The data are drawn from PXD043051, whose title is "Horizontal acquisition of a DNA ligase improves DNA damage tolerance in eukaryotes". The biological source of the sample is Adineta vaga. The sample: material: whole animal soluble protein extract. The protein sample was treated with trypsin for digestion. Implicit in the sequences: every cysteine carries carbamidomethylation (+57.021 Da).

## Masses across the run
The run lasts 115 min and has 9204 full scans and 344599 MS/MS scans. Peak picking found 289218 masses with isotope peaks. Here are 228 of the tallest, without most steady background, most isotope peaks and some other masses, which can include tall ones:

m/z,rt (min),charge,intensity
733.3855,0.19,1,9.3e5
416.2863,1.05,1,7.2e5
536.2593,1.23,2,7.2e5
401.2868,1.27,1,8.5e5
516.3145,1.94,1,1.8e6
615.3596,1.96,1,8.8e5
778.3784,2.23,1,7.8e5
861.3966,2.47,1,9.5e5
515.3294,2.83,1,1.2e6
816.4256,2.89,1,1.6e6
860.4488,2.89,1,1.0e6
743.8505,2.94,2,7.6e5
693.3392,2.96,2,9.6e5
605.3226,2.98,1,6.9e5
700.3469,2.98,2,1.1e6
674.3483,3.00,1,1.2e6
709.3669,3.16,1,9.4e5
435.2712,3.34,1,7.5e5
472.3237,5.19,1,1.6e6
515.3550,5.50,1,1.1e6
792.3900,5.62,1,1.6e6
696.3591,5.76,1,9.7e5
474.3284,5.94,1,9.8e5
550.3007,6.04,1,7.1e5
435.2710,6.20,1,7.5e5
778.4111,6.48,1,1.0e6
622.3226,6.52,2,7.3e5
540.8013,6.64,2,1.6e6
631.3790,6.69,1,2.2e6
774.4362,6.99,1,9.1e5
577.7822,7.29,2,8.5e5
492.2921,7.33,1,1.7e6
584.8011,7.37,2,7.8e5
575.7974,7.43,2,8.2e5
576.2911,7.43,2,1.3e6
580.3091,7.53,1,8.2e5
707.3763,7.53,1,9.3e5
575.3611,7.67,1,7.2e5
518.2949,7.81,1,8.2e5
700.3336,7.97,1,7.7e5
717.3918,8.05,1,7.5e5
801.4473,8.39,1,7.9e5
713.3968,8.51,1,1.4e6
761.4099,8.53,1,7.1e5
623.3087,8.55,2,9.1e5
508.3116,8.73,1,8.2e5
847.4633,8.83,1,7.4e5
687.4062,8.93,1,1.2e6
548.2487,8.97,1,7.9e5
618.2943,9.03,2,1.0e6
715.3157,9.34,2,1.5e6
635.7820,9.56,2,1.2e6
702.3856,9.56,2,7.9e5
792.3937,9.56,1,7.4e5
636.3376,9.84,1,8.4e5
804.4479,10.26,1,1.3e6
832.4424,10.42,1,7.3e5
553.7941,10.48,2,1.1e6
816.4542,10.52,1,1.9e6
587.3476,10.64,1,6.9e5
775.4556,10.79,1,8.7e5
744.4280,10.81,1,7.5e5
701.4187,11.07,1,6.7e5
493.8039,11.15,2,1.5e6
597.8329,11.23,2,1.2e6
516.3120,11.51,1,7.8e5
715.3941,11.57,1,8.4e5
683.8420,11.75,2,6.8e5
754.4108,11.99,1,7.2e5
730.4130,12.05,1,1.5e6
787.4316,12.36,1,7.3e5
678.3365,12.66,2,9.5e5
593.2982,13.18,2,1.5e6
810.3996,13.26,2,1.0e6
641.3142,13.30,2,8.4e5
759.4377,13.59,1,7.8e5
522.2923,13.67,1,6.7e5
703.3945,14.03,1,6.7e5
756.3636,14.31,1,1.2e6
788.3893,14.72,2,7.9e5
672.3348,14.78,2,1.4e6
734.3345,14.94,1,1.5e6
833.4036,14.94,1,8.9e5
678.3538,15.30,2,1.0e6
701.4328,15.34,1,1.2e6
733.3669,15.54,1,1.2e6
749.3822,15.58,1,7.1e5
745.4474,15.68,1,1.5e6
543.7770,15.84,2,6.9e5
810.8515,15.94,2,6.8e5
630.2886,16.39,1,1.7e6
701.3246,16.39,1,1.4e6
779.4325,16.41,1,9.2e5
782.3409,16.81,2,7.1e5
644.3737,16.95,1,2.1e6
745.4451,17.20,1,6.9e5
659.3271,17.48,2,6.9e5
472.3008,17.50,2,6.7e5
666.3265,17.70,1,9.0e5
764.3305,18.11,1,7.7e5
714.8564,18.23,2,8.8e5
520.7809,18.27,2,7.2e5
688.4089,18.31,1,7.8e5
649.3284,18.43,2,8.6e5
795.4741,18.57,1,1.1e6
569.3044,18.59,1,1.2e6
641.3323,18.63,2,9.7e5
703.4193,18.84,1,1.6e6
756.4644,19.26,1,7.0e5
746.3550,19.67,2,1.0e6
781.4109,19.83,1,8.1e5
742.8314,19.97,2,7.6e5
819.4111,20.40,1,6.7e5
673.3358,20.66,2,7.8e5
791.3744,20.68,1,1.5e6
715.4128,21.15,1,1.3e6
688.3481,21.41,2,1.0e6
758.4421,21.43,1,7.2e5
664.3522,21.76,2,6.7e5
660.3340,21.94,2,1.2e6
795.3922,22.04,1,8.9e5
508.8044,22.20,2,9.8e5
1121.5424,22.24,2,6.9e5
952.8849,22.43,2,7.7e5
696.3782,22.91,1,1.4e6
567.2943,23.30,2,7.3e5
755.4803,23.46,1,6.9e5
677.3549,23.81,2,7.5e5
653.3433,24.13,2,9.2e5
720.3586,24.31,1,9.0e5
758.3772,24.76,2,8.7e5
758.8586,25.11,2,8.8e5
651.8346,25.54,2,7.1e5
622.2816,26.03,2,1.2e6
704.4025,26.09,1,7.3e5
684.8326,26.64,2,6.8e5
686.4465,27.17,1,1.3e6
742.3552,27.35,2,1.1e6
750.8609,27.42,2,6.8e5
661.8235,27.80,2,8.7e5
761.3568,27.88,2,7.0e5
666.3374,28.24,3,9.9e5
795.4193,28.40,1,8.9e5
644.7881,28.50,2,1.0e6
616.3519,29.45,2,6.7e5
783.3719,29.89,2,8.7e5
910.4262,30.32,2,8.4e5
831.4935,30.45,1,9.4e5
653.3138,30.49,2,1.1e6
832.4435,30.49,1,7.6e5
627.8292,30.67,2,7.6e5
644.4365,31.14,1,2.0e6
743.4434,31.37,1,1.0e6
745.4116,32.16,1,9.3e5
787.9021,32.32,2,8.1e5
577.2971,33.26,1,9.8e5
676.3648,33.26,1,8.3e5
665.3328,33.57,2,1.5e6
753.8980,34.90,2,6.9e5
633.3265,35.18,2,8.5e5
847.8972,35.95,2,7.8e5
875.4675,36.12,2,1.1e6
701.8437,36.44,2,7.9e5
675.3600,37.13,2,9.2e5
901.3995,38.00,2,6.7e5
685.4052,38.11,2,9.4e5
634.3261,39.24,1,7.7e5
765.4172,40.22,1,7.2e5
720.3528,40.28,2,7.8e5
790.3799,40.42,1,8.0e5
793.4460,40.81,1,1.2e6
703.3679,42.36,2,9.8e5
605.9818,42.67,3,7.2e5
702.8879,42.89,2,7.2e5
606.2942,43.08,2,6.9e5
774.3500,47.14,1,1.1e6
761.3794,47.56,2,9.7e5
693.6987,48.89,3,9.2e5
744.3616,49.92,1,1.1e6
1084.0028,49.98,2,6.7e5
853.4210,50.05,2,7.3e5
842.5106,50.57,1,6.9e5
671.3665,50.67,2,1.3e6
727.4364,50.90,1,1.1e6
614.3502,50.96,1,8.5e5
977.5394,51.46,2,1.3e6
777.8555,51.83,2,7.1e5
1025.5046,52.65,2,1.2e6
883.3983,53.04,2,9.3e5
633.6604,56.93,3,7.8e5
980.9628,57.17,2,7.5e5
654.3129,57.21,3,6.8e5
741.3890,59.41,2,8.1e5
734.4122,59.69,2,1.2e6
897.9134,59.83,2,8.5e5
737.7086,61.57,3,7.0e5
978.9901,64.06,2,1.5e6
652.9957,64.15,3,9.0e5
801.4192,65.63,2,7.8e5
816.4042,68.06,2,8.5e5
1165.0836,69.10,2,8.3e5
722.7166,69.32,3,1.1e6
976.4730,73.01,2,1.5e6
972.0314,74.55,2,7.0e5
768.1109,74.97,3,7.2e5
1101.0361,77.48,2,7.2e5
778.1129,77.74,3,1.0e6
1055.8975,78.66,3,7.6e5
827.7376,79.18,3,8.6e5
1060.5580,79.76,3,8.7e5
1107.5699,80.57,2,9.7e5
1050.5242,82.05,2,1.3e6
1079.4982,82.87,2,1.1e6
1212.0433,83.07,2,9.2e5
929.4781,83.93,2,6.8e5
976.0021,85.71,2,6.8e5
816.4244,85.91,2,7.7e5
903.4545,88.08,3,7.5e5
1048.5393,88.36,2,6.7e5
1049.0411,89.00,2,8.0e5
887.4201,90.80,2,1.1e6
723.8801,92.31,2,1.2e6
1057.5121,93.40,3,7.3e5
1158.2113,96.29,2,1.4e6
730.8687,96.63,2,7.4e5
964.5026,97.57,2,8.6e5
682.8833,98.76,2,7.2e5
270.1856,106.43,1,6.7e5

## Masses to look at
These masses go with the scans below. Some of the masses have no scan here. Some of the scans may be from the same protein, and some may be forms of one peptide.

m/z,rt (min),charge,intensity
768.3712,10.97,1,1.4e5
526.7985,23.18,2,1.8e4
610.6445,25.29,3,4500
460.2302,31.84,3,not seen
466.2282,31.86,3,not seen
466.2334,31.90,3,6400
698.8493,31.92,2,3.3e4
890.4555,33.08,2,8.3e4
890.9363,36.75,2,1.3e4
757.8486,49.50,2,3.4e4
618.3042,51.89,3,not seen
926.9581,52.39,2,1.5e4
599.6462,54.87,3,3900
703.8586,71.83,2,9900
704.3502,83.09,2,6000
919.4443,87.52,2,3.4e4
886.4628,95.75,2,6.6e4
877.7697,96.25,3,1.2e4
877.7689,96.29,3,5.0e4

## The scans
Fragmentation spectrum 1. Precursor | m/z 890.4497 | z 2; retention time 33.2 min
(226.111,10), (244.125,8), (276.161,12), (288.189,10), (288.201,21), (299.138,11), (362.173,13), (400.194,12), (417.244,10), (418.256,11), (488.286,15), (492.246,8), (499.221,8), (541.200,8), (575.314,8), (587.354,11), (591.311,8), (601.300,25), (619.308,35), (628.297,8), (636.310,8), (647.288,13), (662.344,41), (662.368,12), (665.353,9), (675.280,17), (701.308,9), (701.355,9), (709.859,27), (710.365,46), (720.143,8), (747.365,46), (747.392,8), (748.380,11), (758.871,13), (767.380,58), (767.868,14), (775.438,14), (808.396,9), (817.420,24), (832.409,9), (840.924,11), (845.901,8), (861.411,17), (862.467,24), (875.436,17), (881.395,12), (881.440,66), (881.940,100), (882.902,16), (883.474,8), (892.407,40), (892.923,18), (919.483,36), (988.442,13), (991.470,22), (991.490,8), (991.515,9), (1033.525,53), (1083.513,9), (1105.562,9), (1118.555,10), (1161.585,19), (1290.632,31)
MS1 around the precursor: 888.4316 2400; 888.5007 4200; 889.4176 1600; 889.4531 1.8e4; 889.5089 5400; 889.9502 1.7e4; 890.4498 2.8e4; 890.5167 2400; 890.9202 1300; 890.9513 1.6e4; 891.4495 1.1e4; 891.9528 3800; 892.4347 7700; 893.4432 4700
Peak labels:
288.201 y2 +LR
417.244 y3 +E
488.286 y4 +A
575.314 y5 +S
662.344 y6 +S
775.438 y7 +I
862.467 y8 +S
919.483 y9 +G
1033.525 y10 +N
1161.585 y11 +Q
1290.632 y12 +E
709.859 y13++ +K
767.380 y14++ +D
840.924 y15++ +F
362.173 b3 +VFD
619.308 b5 +KE
747.365 b6 +Q
861.411 b7 +N
1118.555 b10 +GSI
701.355 y13-NH3++
758.871 y14-NH3++
832.409 y15-NH3++
601.300 b5-H2O
988.442 b9-NH3
591.311 a5
881.440 prec-H2O++
881.940 prec-NH3++
Putative peptide: VFDKEQNGSISSAELR (0.99)
From: EF-hand domain-containing protein (JYZ213_LOCUS44305, A0A818IBI4, Adineta steineri)

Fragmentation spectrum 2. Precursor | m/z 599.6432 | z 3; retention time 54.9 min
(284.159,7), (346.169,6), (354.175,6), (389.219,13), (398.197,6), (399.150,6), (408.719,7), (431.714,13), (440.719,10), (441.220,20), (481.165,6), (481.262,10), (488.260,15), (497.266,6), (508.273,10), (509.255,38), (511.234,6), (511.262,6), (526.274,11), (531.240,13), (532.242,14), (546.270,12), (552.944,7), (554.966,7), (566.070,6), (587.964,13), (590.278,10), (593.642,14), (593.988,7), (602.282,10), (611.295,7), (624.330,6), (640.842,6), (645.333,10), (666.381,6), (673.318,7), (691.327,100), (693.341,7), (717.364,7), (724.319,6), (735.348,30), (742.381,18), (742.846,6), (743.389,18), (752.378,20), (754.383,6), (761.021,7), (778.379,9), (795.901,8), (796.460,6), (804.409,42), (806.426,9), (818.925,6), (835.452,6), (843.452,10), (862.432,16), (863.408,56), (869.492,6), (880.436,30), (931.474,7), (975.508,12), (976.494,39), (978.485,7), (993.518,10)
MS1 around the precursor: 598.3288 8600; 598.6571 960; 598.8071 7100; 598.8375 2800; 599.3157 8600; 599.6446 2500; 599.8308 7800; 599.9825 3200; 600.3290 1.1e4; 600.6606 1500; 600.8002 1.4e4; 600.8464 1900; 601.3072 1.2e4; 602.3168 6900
Peak labels: none
Putative peptide: no confident match

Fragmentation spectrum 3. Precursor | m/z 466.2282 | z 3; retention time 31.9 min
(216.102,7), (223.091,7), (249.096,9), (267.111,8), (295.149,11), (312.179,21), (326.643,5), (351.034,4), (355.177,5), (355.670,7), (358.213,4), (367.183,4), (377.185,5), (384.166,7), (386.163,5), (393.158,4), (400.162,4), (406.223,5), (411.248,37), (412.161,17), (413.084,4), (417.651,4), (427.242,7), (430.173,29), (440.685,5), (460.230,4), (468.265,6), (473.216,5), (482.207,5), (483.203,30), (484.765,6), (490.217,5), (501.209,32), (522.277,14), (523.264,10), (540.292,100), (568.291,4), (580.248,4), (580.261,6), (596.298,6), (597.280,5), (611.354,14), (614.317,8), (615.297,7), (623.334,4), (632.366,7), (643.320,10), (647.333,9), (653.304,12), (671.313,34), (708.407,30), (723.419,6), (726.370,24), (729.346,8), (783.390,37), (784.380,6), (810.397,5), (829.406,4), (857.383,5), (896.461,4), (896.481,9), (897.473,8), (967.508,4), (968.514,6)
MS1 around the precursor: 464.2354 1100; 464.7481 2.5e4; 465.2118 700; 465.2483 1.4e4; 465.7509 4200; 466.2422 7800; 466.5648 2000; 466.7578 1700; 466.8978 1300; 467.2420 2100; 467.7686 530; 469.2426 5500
Peak labels:
312.179 y2 +HR
411.248 y3 +V
540.292 y4 +E
726.370 y5 +W
783.390 y6 +G
896.481 y7 +L
967.508 y8 +A
267.111 b2 +EH
430.173 b3 +Y
501.209 b4 +A
671.313 b6 +LG
857.383 b7 +W
295.149 y2-NH3
522.277 y4-H2O
523.264 y4-NH3
355.177 y5-NH3++
249.096 b2-H2O
412.161 b3-H2O
483.203 b4-H2O
653.304 b6-H2O
473.216 a4
643.320 a6
829.406 a7
460.230 prec-H2O+++
Putative peptide: EHYALGWEVHR (0.99)
From: Beta-lactamase-related domain-containing protein (EDS130_LOCUS17135, A0A814K6B8, Adineta ricciae)

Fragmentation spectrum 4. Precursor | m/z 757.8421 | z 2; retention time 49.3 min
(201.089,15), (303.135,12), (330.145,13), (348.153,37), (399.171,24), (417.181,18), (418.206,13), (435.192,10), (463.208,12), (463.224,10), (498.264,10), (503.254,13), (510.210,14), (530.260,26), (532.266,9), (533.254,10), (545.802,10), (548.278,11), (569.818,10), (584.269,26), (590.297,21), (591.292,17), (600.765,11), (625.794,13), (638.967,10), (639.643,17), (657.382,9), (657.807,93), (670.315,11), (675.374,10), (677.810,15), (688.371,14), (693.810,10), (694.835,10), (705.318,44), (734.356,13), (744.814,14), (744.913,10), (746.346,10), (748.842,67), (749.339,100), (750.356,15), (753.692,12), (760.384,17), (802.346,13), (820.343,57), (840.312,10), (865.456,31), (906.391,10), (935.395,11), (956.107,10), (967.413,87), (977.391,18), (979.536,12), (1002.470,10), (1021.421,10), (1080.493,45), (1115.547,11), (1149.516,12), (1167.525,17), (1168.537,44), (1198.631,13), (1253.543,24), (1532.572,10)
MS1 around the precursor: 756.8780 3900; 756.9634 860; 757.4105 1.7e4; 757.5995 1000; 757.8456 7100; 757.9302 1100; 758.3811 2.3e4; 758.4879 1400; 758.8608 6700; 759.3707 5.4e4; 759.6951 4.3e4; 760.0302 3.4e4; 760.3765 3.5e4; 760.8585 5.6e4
Peak labels:
590.297 y5
705.318 y6 +D
820.343 y7 +D
967.413 y8 +F
1080.493 y9 +L
1167.525 y10 +S
584.269 y10++
657.807 y11++ +F
201.089 b2 +EA
348.153 b3 +F
435.192 b4 +S
548.278 b5 +L
1253.543 b11
802.346 y7-H2O
1149.516 y10-H2O
330.145 b3-H2O
417.181 b4-H2O
530.260 b5-H2O
748.842 prec-H2O++
749.339 prec-NH3++
Putative peptide: EAFSLFDDRGDDK (0.99)
From: EF-hand domain-containing protein (JYZ213_LOCUS44305, A0A818IBI4, Adineta steineri)

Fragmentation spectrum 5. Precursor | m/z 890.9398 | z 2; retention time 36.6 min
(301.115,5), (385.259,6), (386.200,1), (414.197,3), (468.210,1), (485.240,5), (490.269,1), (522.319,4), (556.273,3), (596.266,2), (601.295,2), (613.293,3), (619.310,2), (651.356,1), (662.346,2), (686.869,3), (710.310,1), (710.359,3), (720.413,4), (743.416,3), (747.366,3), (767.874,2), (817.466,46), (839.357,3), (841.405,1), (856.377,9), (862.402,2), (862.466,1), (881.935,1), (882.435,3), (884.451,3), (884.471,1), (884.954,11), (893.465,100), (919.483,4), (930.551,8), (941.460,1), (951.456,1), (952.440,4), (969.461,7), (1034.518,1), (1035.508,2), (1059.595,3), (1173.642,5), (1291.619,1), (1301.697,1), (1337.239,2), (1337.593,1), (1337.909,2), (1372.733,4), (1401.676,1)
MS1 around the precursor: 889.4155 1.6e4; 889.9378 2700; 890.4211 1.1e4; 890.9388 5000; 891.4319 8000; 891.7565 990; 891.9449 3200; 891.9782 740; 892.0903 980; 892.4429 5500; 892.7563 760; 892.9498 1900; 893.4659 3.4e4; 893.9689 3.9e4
Compared with scan 1, the neutral mass is about 0.98 Da heavier. The peaks in common include that scan's b5, b6, y6, y8 and y9. Shifted by that mass, divided by the ion's charge: that scan's b7 to 862.402, y10 to 1034.518, y12 to 1291.619, y13++ to 710.359, y14++ to 767.874.
Peak labels:
662.346 y6
862.466 y8 +SI
919.483 y9 +G
1034.518 y10 +N(+0.98)
1291.619 y12 +EQ
710.359 y13++ +K
767.874 y14++ +D
841.405 y15++ +F
490.269 b4
619.310 b5 +E
747.366 b6 +Q
862.402 b7 +N(+0.98)
1401.676 y13-H2O
601.295 b5-H2O
881.935 prec-H2O++
882.435 prec-NH3++
Putative peptide: VFDKEQN(+0.98)GSISSAELR (0.90)
From: EF-hand domain-containing protein (JYZ213_LOCUS44305, A0A818IBI4, Adineta steineri)

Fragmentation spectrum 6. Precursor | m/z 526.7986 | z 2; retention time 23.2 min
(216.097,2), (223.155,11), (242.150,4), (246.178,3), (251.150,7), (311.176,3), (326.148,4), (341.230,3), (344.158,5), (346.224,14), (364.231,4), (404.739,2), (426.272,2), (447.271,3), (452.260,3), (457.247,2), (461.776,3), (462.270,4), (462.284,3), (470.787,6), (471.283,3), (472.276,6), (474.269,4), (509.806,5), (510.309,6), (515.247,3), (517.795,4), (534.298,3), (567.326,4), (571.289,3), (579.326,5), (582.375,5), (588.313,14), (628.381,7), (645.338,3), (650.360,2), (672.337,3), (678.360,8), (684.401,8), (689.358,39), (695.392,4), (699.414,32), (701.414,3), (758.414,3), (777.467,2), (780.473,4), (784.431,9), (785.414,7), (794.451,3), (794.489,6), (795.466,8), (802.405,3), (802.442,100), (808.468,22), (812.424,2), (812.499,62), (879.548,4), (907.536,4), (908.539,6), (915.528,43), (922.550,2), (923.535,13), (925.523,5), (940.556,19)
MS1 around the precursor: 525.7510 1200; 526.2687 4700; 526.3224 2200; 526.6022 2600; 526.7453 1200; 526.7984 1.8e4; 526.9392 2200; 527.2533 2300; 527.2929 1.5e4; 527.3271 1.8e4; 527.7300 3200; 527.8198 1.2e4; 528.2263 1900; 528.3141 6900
Peak labels:
474.269 y4
588.313 y5 +N
689.358 y6 +T
802.442 y7 +L
915.528 y8 +L
251.150 b2 +HL
364.231 b3 +L
579.326 b5 +TN
344.158 y3-NH3
571.289 y5-NH3
672.337 y6-NH3
784.431 y7-H2O
785.414 y7-NH3
346.224 b3-H2O
447.271 b4-H2O
223.155 a2
517.795 prec-H2O++
216.097 TN internal
Putative peptide: HLLTNLGER (0.95)
From: EF-hand domain-containing protein (JYZ213_LOCUS44305, A0A818IBI4, Adineta steineri)

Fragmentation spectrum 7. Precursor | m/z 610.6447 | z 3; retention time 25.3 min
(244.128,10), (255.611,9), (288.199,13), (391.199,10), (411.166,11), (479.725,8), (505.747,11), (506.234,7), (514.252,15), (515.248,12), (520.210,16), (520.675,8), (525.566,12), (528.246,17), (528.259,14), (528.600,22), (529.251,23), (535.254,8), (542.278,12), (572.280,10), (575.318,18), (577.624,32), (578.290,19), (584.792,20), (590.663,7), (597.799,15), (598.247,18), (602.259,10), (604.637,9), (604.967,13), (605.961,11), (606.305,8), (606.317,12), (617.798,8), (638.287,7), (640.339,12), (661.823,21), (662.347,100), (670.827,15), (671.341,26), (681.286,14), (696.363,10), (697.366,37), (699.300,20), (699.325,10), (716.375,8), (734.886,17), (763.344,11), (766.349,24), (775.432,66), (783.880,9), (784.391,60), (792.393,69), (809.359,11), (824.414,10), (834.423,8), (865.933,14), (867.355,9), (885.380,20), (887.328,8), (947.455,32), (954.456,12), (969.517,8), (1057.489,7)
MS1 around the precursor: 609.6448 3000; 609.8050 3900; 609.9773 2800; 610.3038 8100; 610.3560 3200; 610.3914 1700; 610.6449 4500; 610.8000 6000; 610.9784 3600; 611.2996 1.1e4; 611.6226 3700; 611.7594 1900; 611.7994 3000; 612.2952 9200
Peak labels:
288.199 y2 +LR
575.318 y5 +SAE
662.347 y6 +S
775.432 y7 +I
969.517 y9 +GH
542.278 y10++ +N
606.305 y11++ +Q
670.827 y12++ +E
734.886 y13++ +K
792.393 y14++ +D
528.600 y14+++
865.933 y15++ +F
577.624 y15+++
528.246 b9++
584.792 b10++ +I
597.799 y11-NH3++
661.823 y12-H2O++
783.880 y14-NH3++
763.344 b14-NH3++
604.637 prec-H2O+++
604.967 prec-NH3+++
244.128 DK internal
391.199 FDK internal
Putative peptide: VFDKEQNGHISSAELR (0.99)
From: a variant or close relative of EF-hand domain-containing protein (JYZ213_LOCUS44305, A0A818IBI4, Adineta steineri)

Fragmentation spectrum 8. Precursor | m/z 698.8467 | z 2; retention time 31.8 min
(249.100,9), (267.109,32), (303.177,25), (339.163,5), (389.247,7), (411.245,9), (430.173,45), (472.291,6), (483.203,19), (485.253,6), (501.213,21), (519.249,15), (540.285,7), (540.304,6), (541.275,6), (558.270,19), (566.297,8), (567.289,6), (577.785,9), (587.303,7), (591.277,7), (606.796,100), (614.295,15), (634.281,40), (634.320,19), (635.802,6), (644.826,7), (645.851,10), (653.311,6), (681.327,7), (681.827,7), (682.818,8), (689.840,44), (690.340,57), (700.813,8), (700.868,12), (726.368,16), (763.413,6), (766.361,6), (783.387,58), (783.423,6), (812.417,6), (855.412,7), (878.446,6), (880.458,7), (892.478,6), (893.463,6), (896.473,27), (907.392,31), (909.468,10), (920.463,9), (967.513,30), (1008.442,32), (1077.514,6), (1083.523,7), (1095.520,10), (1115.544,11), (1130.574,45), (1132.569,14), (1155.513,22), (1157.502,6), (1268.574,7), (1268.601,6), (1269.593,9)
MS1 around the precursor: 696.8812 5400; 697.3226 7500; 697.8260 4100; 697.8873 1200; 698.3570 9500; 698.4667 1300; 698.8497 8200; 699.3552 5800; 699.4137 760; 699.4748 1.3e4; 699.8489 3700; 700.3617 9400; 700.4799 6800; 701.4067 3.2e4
The same neutral mass as scan 3, at another charge and at about the same time. Recurring here: scan 3's b3, b4, y3, y4, y5, y6, y7 and y8.
Peak labels:
411.245 y3 +VHR
540.285 y4 +E
726.368 y5 +W
783.387 y6 +G
896.473 y7 +L
967.513 y8 +A
1130.574 y9 +Y
634.320 y10++ +H
267.109 b2 +EH
430.173 b3 +Y
501.213 b4 +A
614.295 b5 +L
766.361 y6-NH3
249.100 b2-H2O
483.203 b4-H2O
653.311 b6-H2O
689.840 prec-H2O++
485.253 HYAL internal
690.340 prec-H2O++ iso1
Putative peptide: EHYALGWEVHR (0.99)
From: Beta-lactamase-related domain-containing protein (EDS130_LOCUS17135, A0A814K6B8, Adineta ricciae)

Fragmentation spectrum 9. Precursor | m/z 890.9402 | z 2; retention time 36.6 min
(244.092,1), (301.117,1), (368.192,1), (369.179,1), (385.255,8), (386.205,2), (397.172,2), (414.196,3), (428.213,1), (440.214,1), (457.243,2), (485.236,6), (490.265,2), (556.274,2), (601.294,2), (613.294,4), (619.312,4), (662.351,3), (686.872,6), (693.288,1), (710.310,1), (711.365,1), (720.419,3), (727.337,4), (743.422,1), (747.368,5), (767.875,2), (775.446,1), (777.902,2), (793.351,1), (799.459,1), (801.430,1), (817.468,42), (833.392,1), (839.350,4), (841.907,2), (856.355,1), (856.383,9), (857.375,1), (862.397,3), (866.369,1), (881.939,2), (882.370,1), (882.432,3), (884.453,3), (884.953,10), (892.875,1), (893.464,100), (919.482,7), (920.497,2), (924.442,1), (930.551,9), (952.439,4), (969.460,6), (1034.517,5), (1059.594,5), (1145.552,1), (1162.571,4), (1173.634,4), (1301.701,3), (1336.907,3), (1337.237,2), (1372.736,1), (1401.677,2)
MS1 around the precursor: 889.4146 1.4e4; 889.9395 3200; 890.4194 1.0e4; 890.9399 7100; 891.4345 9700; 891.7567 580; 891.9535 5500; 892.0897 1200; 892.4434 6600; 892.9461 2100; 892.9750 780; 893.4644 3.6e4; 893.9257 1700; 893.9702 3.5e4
The same precursor as scan 5 and at about the same time. Recurring here: that scan's b4, b5, b6, b7, y6, y9, y10 and y14++.
Peak labels:
662.351 y6
775.446 y7 +I
919.482 y9 +GS
1034.517 y10 +N(+0.98)
1162.571 y11 +Q
767.875 y14++ +DKE
490.265 b4
619.312 b5 +E
747.368 b6 +Q
862.397 b7 +N(+0.98)
1145.552 y11-NH3
601.294 b5-H2O
881.939 prec-H2O++
882.432 prec-NH3++
Putative peptide: VFDKEQN(+0.98)GSISSAELR (0.90)
From: EF-hand domain-containing protein (JYZ213_LOCUS44305, A0A818IBI4, Adineta steineri)

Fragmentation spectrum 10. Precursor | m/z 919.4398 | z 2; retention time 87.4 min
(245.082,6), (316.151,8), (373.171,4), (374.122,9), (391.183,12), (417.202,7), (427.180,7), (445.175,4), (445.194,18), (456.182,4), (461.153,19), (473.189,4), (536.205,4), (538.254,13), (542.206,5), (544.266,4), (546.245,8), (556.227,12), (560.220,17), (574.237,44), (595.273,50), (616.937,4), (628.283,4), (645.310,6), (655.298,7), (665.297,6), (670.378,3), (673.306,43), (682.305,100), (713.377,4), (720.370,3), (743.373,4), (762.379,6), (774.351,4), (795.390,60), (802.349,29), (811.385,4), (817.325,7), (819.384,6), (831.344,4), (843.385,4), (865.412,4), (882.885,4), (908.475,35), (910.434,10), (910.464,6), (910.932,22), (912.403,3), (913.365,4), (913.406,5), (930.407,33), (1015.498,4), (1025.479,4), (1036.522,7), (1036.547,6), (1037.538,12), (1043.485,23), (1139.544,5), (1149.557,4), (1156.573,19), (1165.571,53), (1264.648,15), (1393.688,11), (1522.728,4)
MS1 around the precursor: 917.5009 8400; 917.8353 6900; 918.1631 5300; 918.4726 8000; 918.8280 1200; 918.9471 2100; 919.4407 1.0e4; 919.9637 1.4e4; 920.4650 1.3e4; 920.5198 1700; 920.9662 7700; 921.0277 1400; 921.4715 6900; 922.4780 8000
Peak labels:
391.183 y3 +EDK
538.254 y4 +F
595.273 y5 +G
682.305 y6 +S
795.390 y7 +L
908.475 y8 +L
1165.571 y10 +EQ
1264.648 y11 +V
1393.688 y12 +E
1522.728 y13 +E
819.384 y14++ +D
316.151 b3 +LSD
445.194 b4 +E
574.237 b5 +E
673.306 b6 +V
802.349 b7 +E
930.407 b8 +Q
1043.485 b9 +L
1156.573 b10 +L
373.171 y3-H2O
427.180 b4-H2O
556.227 b5-H2O
655.298 b6-H2O
912.403 b8-H2O
1025.479 b9-H2O
1139.544 b10-NH3
417.202 a4
546.245 a5
645.310 a6
774.351 a7
1015.498 a9
910.434 prec-H2O++
910.932 prec-NH3++
374.122 DEE internal
461.153 SDEE internal
473.189 DEEV internal
Putative peptide: LSDEEVEQLLSGFEDK (0.99)
From: EF-hand domain-containing protein (JYZ213_LOCUS44305, A0A818IBI4, Adineta steineri)

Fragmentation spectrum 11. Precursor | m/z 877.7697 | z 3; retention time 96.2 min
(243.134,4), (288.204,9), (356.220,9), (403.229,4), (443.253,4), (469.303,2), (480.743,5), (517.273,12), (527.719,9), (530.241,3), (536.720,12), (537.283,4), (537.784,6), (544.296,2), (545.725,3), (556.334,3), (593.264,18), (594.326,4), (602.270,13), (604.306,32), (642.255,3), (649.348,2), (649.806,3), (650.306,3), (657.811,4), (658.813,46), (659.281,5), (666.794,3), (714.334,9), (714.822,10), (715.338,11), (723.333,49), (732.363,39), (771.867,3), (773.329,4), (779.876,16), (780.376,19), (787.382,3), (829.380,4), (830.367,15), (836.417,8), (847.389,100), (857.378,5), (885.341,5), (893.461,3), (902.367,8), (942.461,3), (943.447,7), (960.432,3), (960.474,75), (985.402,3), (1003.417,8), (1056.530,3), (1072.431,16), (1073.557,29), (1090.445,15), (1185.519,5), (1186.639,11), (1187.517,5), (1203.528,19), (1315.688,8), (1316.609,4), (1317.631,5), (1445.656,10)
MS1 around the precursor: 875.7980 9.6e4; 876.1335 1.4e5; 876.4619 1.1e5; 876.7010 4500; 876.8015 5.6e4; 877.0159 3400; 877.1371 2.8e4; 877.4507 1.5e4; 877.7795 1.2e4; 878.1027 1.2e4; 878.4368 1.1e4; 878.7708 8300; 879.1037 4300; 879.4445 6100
Peak labels:
288.204 y2 +LR
960.474 y8
480.743 y8++
1073.557 y9 +I
537.283 y9++
1315.688 y11 +LE
1316.609 b11
658.813 b11++
779.876 b13++ +LE
836.417 b14++ +I
942.461 y8-H2O
943.447 y8-NH3
1056.530 y9-NH3
649.348 y11-H2O++
649.806 b11-H2O++
650.306 b11-NH3++
356.220 LEI internal
780.376 b13++ iso1
Putative peptide: IDAM(+15.99)QNIEQRTLEIESDNNILR (0.30) / IDAM(+15.99)QNIEQRTELIESDNNILR (0.10)
These differ by one swap of neighbours.
From: Midasin (EDS130_LOCUS17062, A0A814JX60, Adineta ricciae), if the peptide is right

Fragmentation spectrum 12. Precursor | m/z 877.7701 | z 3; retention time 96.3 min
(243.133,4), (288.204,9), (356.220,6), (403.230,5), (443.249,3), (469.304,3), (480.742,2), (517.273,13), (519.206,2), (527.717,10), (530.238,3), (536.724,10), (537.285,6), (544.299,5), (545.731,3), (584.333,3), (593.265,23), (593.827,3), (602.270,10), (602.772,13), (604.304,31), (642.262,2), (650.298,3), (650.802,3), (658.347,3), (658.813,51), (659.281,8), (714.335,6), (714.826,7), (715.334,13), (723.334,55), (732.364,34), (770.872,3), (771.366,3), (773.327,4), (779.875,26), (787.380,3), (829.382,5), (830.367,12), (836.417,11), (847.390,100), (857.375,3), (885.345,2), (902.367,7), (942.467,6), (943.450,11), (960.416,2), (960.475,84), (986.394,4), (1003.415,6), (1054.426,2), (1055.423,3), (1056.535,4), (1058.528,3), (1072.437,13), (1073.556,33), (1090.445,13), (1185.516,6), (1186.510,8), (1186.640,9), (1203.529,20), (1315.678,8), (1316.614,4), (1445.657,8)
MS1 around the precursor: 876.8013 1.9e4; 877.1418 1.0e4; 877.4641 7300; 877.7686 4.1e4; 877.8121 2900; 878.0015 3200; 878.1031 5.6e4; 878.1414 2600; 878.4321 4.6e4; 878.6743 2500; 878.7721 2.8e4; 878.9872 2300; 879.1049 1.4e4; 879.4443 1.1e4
Peak labels:
288.204 y2 +LR
960.475 y8
480.742 y8++
1073.556 y9 +I
537.285 y9++
1186.640 y10 +L
593.827 y10++
1315.678 y11 +E
658.347 y11++
1316.614 b11
658.813 b11++
1445.657 b12 +E
723.334 b12++
779.875 b13++ +L
836.417 b14++ +I
942.467 y8-H2O
943.450 y8-NH3
1056.535 y9-NH3
650.298 b11-NH3++
714.335 b12-H2O++
714.826 b12-NH3++
770.872 b13-H2O++
771.366 b13-NH3++
243.133 IE internal
356.220 ELI internal
443.249 LIES internal
650.802 b11-NH3++ iso1
Putative peptide: IDAM(+15.99)QNIEQRTELIESDNNILR (0.25) / IDAM(+15.99)QNIEQRTLEIESDNNILR (0.15)
These differ by one swap of neighbours.

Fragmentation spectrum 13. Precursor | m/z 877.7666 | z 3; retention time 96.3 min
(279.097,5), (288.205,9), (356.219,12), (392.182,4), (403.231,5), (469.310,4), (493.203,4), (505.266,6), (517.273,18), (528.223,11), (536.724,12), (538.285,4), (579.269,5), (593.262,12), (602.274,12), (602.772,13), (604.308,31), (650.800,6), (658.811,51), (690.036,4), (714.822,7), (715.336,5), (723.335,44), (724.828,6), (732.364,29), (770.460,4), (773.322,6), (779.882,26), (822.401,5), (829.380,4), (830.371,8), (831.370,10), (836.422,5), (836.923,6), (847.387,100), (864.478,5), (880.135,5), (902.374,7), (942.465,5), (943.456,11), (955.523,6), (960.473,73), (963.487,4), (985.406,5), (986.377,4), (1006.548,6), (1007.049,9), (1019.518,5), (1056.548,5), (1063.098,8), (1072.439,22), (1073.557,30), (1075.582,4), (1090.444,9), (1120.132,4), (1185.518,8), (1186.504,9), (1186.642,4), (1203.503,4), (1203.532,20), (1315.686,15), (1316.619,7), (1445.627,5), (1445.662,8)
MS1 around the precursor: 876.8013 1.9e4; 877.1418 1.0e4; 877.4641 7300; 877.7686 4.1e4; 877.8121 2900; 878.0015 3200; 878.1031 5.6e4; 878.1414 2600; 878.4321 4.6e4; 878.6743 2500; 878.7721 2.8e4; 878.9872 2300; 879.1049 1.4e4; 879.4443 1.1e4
Peak labels:
288.205 y2 +LR
960.473 y8
1073.557 y9 +I
1315.686 y11 +LE
1316.619 b11
658.811 b11++
779.882 b13++ +LE
836.422 b14++ +I
942.465 y8-H2O
943.456 y8-NH3
963.487 y16-NH3++
356.219 LEI internal
836.923 b14++ iso1
Putative peptide: IDAM(+15.99)QNIEQRTLEIESDNNILR (0.25) / IDAM(+15.99)QNIEQRTELIESDNNILR (0.05)
These differ by one swap of neighbours.
From: Midasin (EDS130_LOCUS17062, A0A814JX60, Adineta ricciae), if the peptide is right

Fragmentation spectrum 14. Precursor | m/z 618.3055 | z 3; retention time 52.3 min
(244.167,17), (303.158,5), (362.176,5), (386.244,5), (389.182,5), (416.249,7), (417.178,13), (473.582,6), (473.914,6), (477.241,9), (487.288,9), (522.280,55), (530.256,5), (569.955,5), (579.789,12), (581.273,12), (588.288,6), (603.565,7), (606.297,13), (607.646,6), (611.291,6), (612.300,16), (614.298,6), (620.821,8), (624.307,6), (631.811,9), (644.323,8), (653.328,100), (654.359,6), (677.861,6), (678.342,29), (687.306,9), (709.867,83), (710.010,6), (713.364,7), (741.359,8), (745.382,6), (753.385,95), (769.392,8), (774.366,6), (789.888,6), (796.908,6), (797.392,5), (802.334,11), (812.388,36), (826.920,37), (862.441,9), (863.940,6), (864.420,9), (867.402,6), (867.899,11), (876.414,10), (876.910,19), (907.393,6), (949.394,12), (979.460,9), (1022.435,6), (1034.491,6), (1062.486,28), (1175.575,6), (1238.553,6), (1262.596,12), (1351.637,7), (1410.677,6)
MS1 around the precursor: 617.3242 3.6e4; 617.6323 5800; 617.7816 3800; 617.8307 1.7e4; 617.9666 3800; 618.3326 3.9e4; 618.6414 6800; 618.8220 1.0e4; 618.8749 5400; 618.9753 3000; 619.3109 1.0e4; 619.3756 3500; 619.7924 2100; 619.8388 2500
Peak labels:
244.167 y2 +PK
522.280 y9++
579.789 y10++ +D
653.328 y11++ +F
709.867 y12++ +L
753.385 y13++ +S
826.920 y14++ +F
862.441 y15++ +A
644.323 y11-H2O++
417.178 b4-H2O
907.393 b8-H2O
612.300 prec-H2O+++
Putative peptide: EAFSLFDDRGDDKIPK (0.99)
From: EF-hand domain-containing protein (JYZ213_LOCUS44305, A0A818IBI4, Adineta steineri)

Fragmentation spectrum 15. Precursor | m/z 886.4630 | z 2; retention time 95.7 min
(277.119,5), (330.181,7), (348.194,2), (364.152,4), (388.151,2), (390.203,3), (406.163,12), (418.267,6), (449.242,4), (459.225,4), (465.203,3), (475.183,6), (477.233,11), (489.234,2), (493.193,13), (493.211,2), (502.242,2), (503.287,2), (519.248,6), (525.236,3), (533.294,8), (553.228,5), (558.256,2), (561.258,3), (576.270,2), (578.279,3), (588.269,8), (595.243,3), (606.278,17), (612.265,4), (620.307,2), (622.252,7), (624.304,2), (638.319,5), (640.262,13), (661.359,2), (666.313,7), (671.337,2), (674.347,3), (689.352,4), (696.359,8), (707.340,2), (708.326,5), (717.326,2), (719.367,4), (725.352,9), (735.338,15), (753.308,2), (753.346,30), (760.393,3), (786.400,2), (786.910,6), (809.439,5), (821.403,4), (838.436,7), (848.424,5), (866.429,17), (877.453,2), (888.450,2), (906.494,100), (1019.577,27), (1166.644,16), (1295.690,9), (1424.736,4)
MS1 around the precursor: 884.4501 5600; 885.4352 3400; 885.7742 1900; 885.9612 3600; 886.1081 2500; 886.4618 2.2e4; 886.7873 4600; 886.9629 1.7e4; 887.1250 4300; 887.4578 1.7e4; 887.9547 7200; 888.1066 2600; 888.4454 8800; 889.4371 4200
Peak labels:
418.267 y4
533.294 y5 +D
696.359 y6 +Y
809.439 y7 +L
906.494 y8 +P
1019.577 y9 +L
1166.644 y10 +F
1295.690 y11 +E
1424.736 y12 +E
786.400 y13++ +F
348.194 b3 +ISF
477.233 b4 +E
606.278 b5 +E
753.346 b6 +F
866.429 b7 +L
821.403 y14-NH3++
330.181 b3-H2O
459.225 b4-H2O
588.269 b5-H2O
735.338 b6-H2O
848.424 b7-H2O
449.242 a4
578.279 a5
725.352 a6
838.436 a7
877.453 prec-H2O++
277.119 FE internal
364.152 SFE internal
388.151 FEE-H2O internal
390.203 EFL internal
406.163 FEE internal
489.234 PLYD internal
493.193 SFEE internal
519.248 EEFL internal
553.228 FEEF internal
576.270 PLYDS internal
689.352 PLYDSL internal
Putative peptide: ISFEEFLPLYDSLAK (0.99)
From: EF-hand domain-containing protein (JYZ213_LOCUS44305, A0A818IBI4, Adineta steineri)

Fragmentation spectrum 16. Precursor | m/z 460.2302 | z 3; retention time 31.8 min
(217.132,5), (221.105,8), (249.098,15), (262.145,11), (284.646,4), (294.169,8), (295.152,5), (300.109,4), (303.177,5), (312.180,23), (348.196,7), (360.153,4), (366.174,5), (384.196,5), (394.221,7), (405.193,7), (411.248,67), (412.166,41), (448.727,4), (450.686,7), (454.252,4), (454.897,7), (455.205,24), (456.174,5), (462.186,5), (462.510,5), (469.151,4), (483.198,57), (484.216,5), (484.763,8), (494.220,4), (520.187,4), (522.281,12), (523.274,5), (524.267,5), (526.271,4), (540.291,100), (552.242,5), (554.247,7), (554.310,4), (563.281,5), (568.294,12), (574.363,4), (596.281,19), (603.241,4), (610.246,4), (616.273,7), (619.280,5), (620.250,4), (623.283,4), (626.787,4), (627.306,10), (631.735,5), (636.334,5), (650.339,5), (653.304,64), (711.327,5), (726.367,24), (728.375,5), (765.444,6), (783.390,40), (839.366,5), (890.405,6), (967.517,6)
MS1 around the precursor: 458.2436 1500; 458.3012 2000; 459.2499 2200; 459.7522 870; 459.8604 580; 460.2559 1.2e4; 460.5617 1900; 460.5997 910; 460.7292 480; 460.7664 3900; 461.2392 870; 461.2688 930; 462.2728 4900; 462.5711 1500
Relative to scan 3, this peptide measures about 17.99 Da lighter. Recurring here: scan 3's y2, y3, y4, y5, y6 and y8. Shifted by that mass: scan 3's b6 to 653.304.
Peak labels:
312.180 y2 +HR
411.248 y3 +V
540.291 y4 +E
726.367 y5 +W
783.390 y6 +G
967.517 y8 +AL
249.098 b2 +(-18.01)-EH
412.166 b3 +Y
483.198 b4 +A
596.281 b5 +L
653.304 b6 +G
294.169 y2-H2O
295.152 y2-NH3
394.221 y3-NH3
522.281 y4-H2O
221.105 a2
455.205 a4
Putative peptide: (-18.01)-EHYALGWEVHR (0.70)
From: Beta-lactamase-related domain-containing protein (EDS130_LOCUS17135, A0A814K6B8, Adineta ricciae), if the peptide is right

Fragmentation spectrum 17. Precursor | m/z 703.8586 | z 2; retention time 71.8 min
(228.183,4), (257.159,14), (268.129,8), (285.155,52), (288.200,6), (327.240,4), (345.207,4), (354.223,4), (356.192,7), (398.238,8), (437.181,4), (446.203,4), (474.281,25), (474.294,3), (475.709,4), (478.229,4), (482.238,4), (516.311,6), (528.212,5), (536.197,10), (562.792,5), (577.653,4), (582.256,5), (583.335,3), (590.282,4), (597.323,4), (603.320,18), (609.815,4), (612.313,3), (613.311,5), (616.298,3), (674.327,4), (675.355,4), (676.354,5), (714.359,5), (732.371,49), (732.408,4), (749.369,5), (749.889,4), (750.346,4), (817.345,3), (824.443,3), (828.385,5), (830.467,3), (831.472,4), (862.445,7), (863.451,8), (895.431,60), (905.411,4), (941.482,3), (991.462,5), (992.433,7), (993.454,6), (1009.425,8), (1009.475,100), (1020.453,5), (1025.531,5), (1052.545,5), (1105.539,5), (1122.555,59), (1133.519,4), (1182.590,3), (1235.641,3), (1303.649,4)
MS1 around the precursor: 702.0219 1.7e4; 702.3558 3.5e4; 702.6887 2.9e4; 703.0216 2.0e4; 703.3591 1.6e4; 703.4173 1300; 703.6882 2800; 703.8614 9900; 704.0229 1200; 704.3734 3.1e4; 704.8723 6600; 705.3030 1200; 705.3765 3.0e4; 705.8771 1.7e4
Peak labels:
288.200 y2 +IR
474.281 y3 +W
603.320 y4 +E
732.371 y5 +E
895.431 y6 +Y
1009.475 y7 +N
1122.555 y8 +I
1235.641 y9 +L
285.155 b3 +NGL
398.238 b4 +I
714.359 y5-H2O
991.462 y7-H2O
992.433 y7-NH3
1105.539 y8-NH3
609.815 y9-NH3++
268.129 b3-NH3
257.159 a3
536.197 NYEE internal
Putative peptide: NGLINYEEWIR (0.99)
From: a variant or close relative of EF-hand domain-containing protein (JYZ213_LOCUS44305, A0A818IBI4, Adineta steineri)

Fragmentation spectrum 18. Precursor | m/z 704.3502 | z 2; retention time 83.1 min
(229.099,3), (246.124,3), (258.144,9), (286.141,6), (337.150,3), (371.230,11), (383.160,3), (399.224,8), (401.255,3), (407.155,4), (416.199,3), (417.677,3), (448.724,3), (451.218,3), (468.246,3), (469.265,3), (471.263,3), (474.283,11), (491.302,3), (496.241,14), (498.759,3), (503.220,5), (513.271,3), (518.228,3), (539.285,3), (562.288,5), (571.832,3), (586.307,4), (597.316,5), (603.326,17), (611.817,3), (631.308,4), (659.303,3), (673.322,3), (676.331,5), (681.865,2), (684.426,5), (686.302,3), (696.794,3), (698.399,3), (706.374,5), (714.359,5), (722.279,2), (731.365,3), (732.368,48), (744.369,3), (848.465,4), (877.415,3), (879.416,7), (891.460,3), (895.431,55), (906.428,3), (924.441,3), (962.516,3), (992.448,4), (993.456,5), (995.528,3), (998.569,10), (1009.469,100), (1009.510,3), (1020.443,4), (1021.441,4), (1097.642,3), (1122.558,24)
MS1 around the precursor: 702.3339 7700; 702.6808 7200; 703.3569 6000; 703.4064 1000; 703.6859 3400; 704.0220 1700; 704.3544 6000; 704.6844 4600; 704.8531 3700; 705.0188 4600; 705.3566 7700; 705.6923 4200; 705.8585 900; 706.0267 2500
Against scan 17, the neutral mass is about 0.98 Da heavier. The peaks in common include that scan's y3, y4, y5, y6, y7 and y8. Shifted by that mass: scan 17's b3 to 286.141, b4 to 399.224.
Peak labels:
474.283 y3 +WIR
603.326 y4 +E
732.368 y5 +E
895.431 y6 +Y
1009.469 y7 +N
1122.558 y8 +I
286.141 b3 +N(+0.98)GL
399.224 b4 +I
513.271 b5 +N
676.331 b6 +Y
714.359 y5-H2O
877.415 y6-H2O
992.448 y7-NH3
496.241 b5-NH3
659.303 b6-NH3
258.144 a3
371.230 a4
407.155 NYE internal
993.456 y7-NH3 iso1
Putative peptide: N(+0.98)GLINYEEWIR (0.98)
From: a variant or close relative of EF-hand domain-containing protein (JYZ213_LOCUS44305, A0A818IBI4, Adineta steineri)

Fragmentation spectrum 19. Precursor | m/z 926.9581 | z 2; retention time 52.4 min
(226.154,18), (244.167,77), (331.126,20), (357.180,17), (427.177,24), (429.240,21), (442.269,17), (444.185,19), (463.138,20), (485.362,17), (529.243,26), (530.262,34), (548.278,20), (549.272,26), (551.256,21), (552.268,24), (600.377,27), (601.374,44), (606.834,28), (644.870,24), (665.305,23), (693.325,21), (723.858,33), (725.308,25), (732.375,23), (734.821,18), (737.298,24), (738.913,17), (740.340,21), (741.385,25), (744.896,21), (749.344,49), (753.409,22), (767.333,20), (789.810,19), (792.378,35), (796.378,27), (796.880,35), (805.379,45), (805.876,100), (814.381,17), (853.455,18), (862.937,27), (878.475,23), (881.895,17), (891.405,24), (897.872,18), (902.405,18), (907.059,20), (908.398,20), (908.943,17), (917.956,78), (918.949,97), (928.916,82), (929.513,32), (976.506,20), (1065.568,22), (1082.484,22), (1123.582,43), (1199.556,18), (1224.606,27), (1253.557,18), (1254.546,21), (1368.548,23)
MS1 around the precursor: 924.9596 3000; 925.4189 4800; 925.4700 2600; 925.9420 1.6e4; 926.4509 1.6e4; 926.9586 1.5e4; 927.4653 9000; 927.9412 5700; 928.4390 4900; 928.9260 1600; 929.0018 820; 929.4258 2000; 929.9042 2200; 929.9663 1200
Peak labels:
244.167 y2 +PK
600.377 y5 +DKI
548.278 b5
1253.557 b11
1368.548 b12 +D
805.379 b14++ +KI
226.154 y2-H2O
530.262 b5-H2O
740.340 b13-NH3++
796.378 b14-H2O++
796.880 b14-NH3++
917.956 prec-H2O++
444.185 DDRG internal
Putative peptide: EAFSLFDDRGDDKIPK (0.85)
From: EF-hand domain-containing protein (JYZ213_LOCUS44305, A0A818IBI4, Adineta steineri)

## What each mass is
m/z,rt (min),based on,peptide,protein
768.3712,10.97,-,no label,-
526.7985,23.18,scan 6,HLLTNLGER,EF-hand domain-containing protein (A0A818IBI4)
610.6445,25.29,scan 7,VFDKEQNGHISSAELR,a variant or close relative of EF-hand domain-containing protein (A0A818IBI4)
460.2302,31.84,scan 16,(-18.01)-EHYALGWEVHR (uncertain),"Beta-lactamase-related domain-containing protein (A0A814K6B8), if the peptide is right"
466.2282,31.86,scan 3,EHYALGWEVHR,Beta-lactamase-related domain-containing protein (A0A814K6B8)
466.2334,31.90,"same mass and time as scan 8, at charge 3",EHYALGWEVHR,Beta-lactamase-related domain-containing protein (A0A814K6B8)
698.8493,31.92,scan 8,EHYALGWEVHR,Beta-lactamase-related domain-containing protein (A0A814K6B8)
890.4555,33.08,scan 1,VFDKEQNGSISSAELR,EF-hand domain-containing protein (A0A818IBI4)
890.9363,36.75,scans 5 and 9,VFDKEQN(+0.98)GSISSAELR,EF-hand domain-containing protein (A0A818IBI4)
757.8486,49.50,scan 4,EAFSLFDDRGDDK,EF-hand domain-containing protein (A0A818IBI4)
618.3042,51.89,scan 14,EAFSLFDDRGDDKIPK,EF-hand domain-containing protein (A0A818IBI4)
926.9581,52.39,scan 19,EAFSLFDDRGDDKIPK,EF-hand domain-containing protein (A0A818IBI4)
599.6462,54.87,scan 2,no label,-
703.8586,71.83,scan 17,NGLINYEEWIR,a variant or close relative of EF-hand domain-containing protein (A0A818IBI4)
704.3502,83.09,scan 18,N(+0.98)GLINYEEWIR,a variant or close relative of EF-hand domain-containing protein (A0A818IBI4)
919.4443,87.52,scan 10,LSDEEVEQLLSGFEDK,EF-hand domain-containing protein (A0A818IBI4)
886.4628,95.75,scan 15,ISFEEFLPLYDSLAK,EF-hand domain-containing protein (A0A818IBI4)
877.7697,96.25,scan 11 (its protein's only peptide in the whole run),IDAM(+15.99)QNIEQRTLEIESDNNILR (only a guess),"Midasin (A0A814JX60), if the peptide is right (rests on one peptide)"
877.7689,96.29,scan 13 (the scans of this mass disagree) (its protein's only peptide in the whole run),IDAM(+15.99)QNIEQRTLEIESDNNILR (only a guess),"Midasin (A0A814JX60), if the peptide is right (rests on one peptide)"

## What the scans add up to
- Scans 1, 4, 5, 6, 7, 9, 10, 14, 15, 17, 18 and 19: 8 peptides of EF-hand domain-containing protein (JYZ213_LOCUS44305, A0A818IBI4, Adineta steineri) or of its close relatives.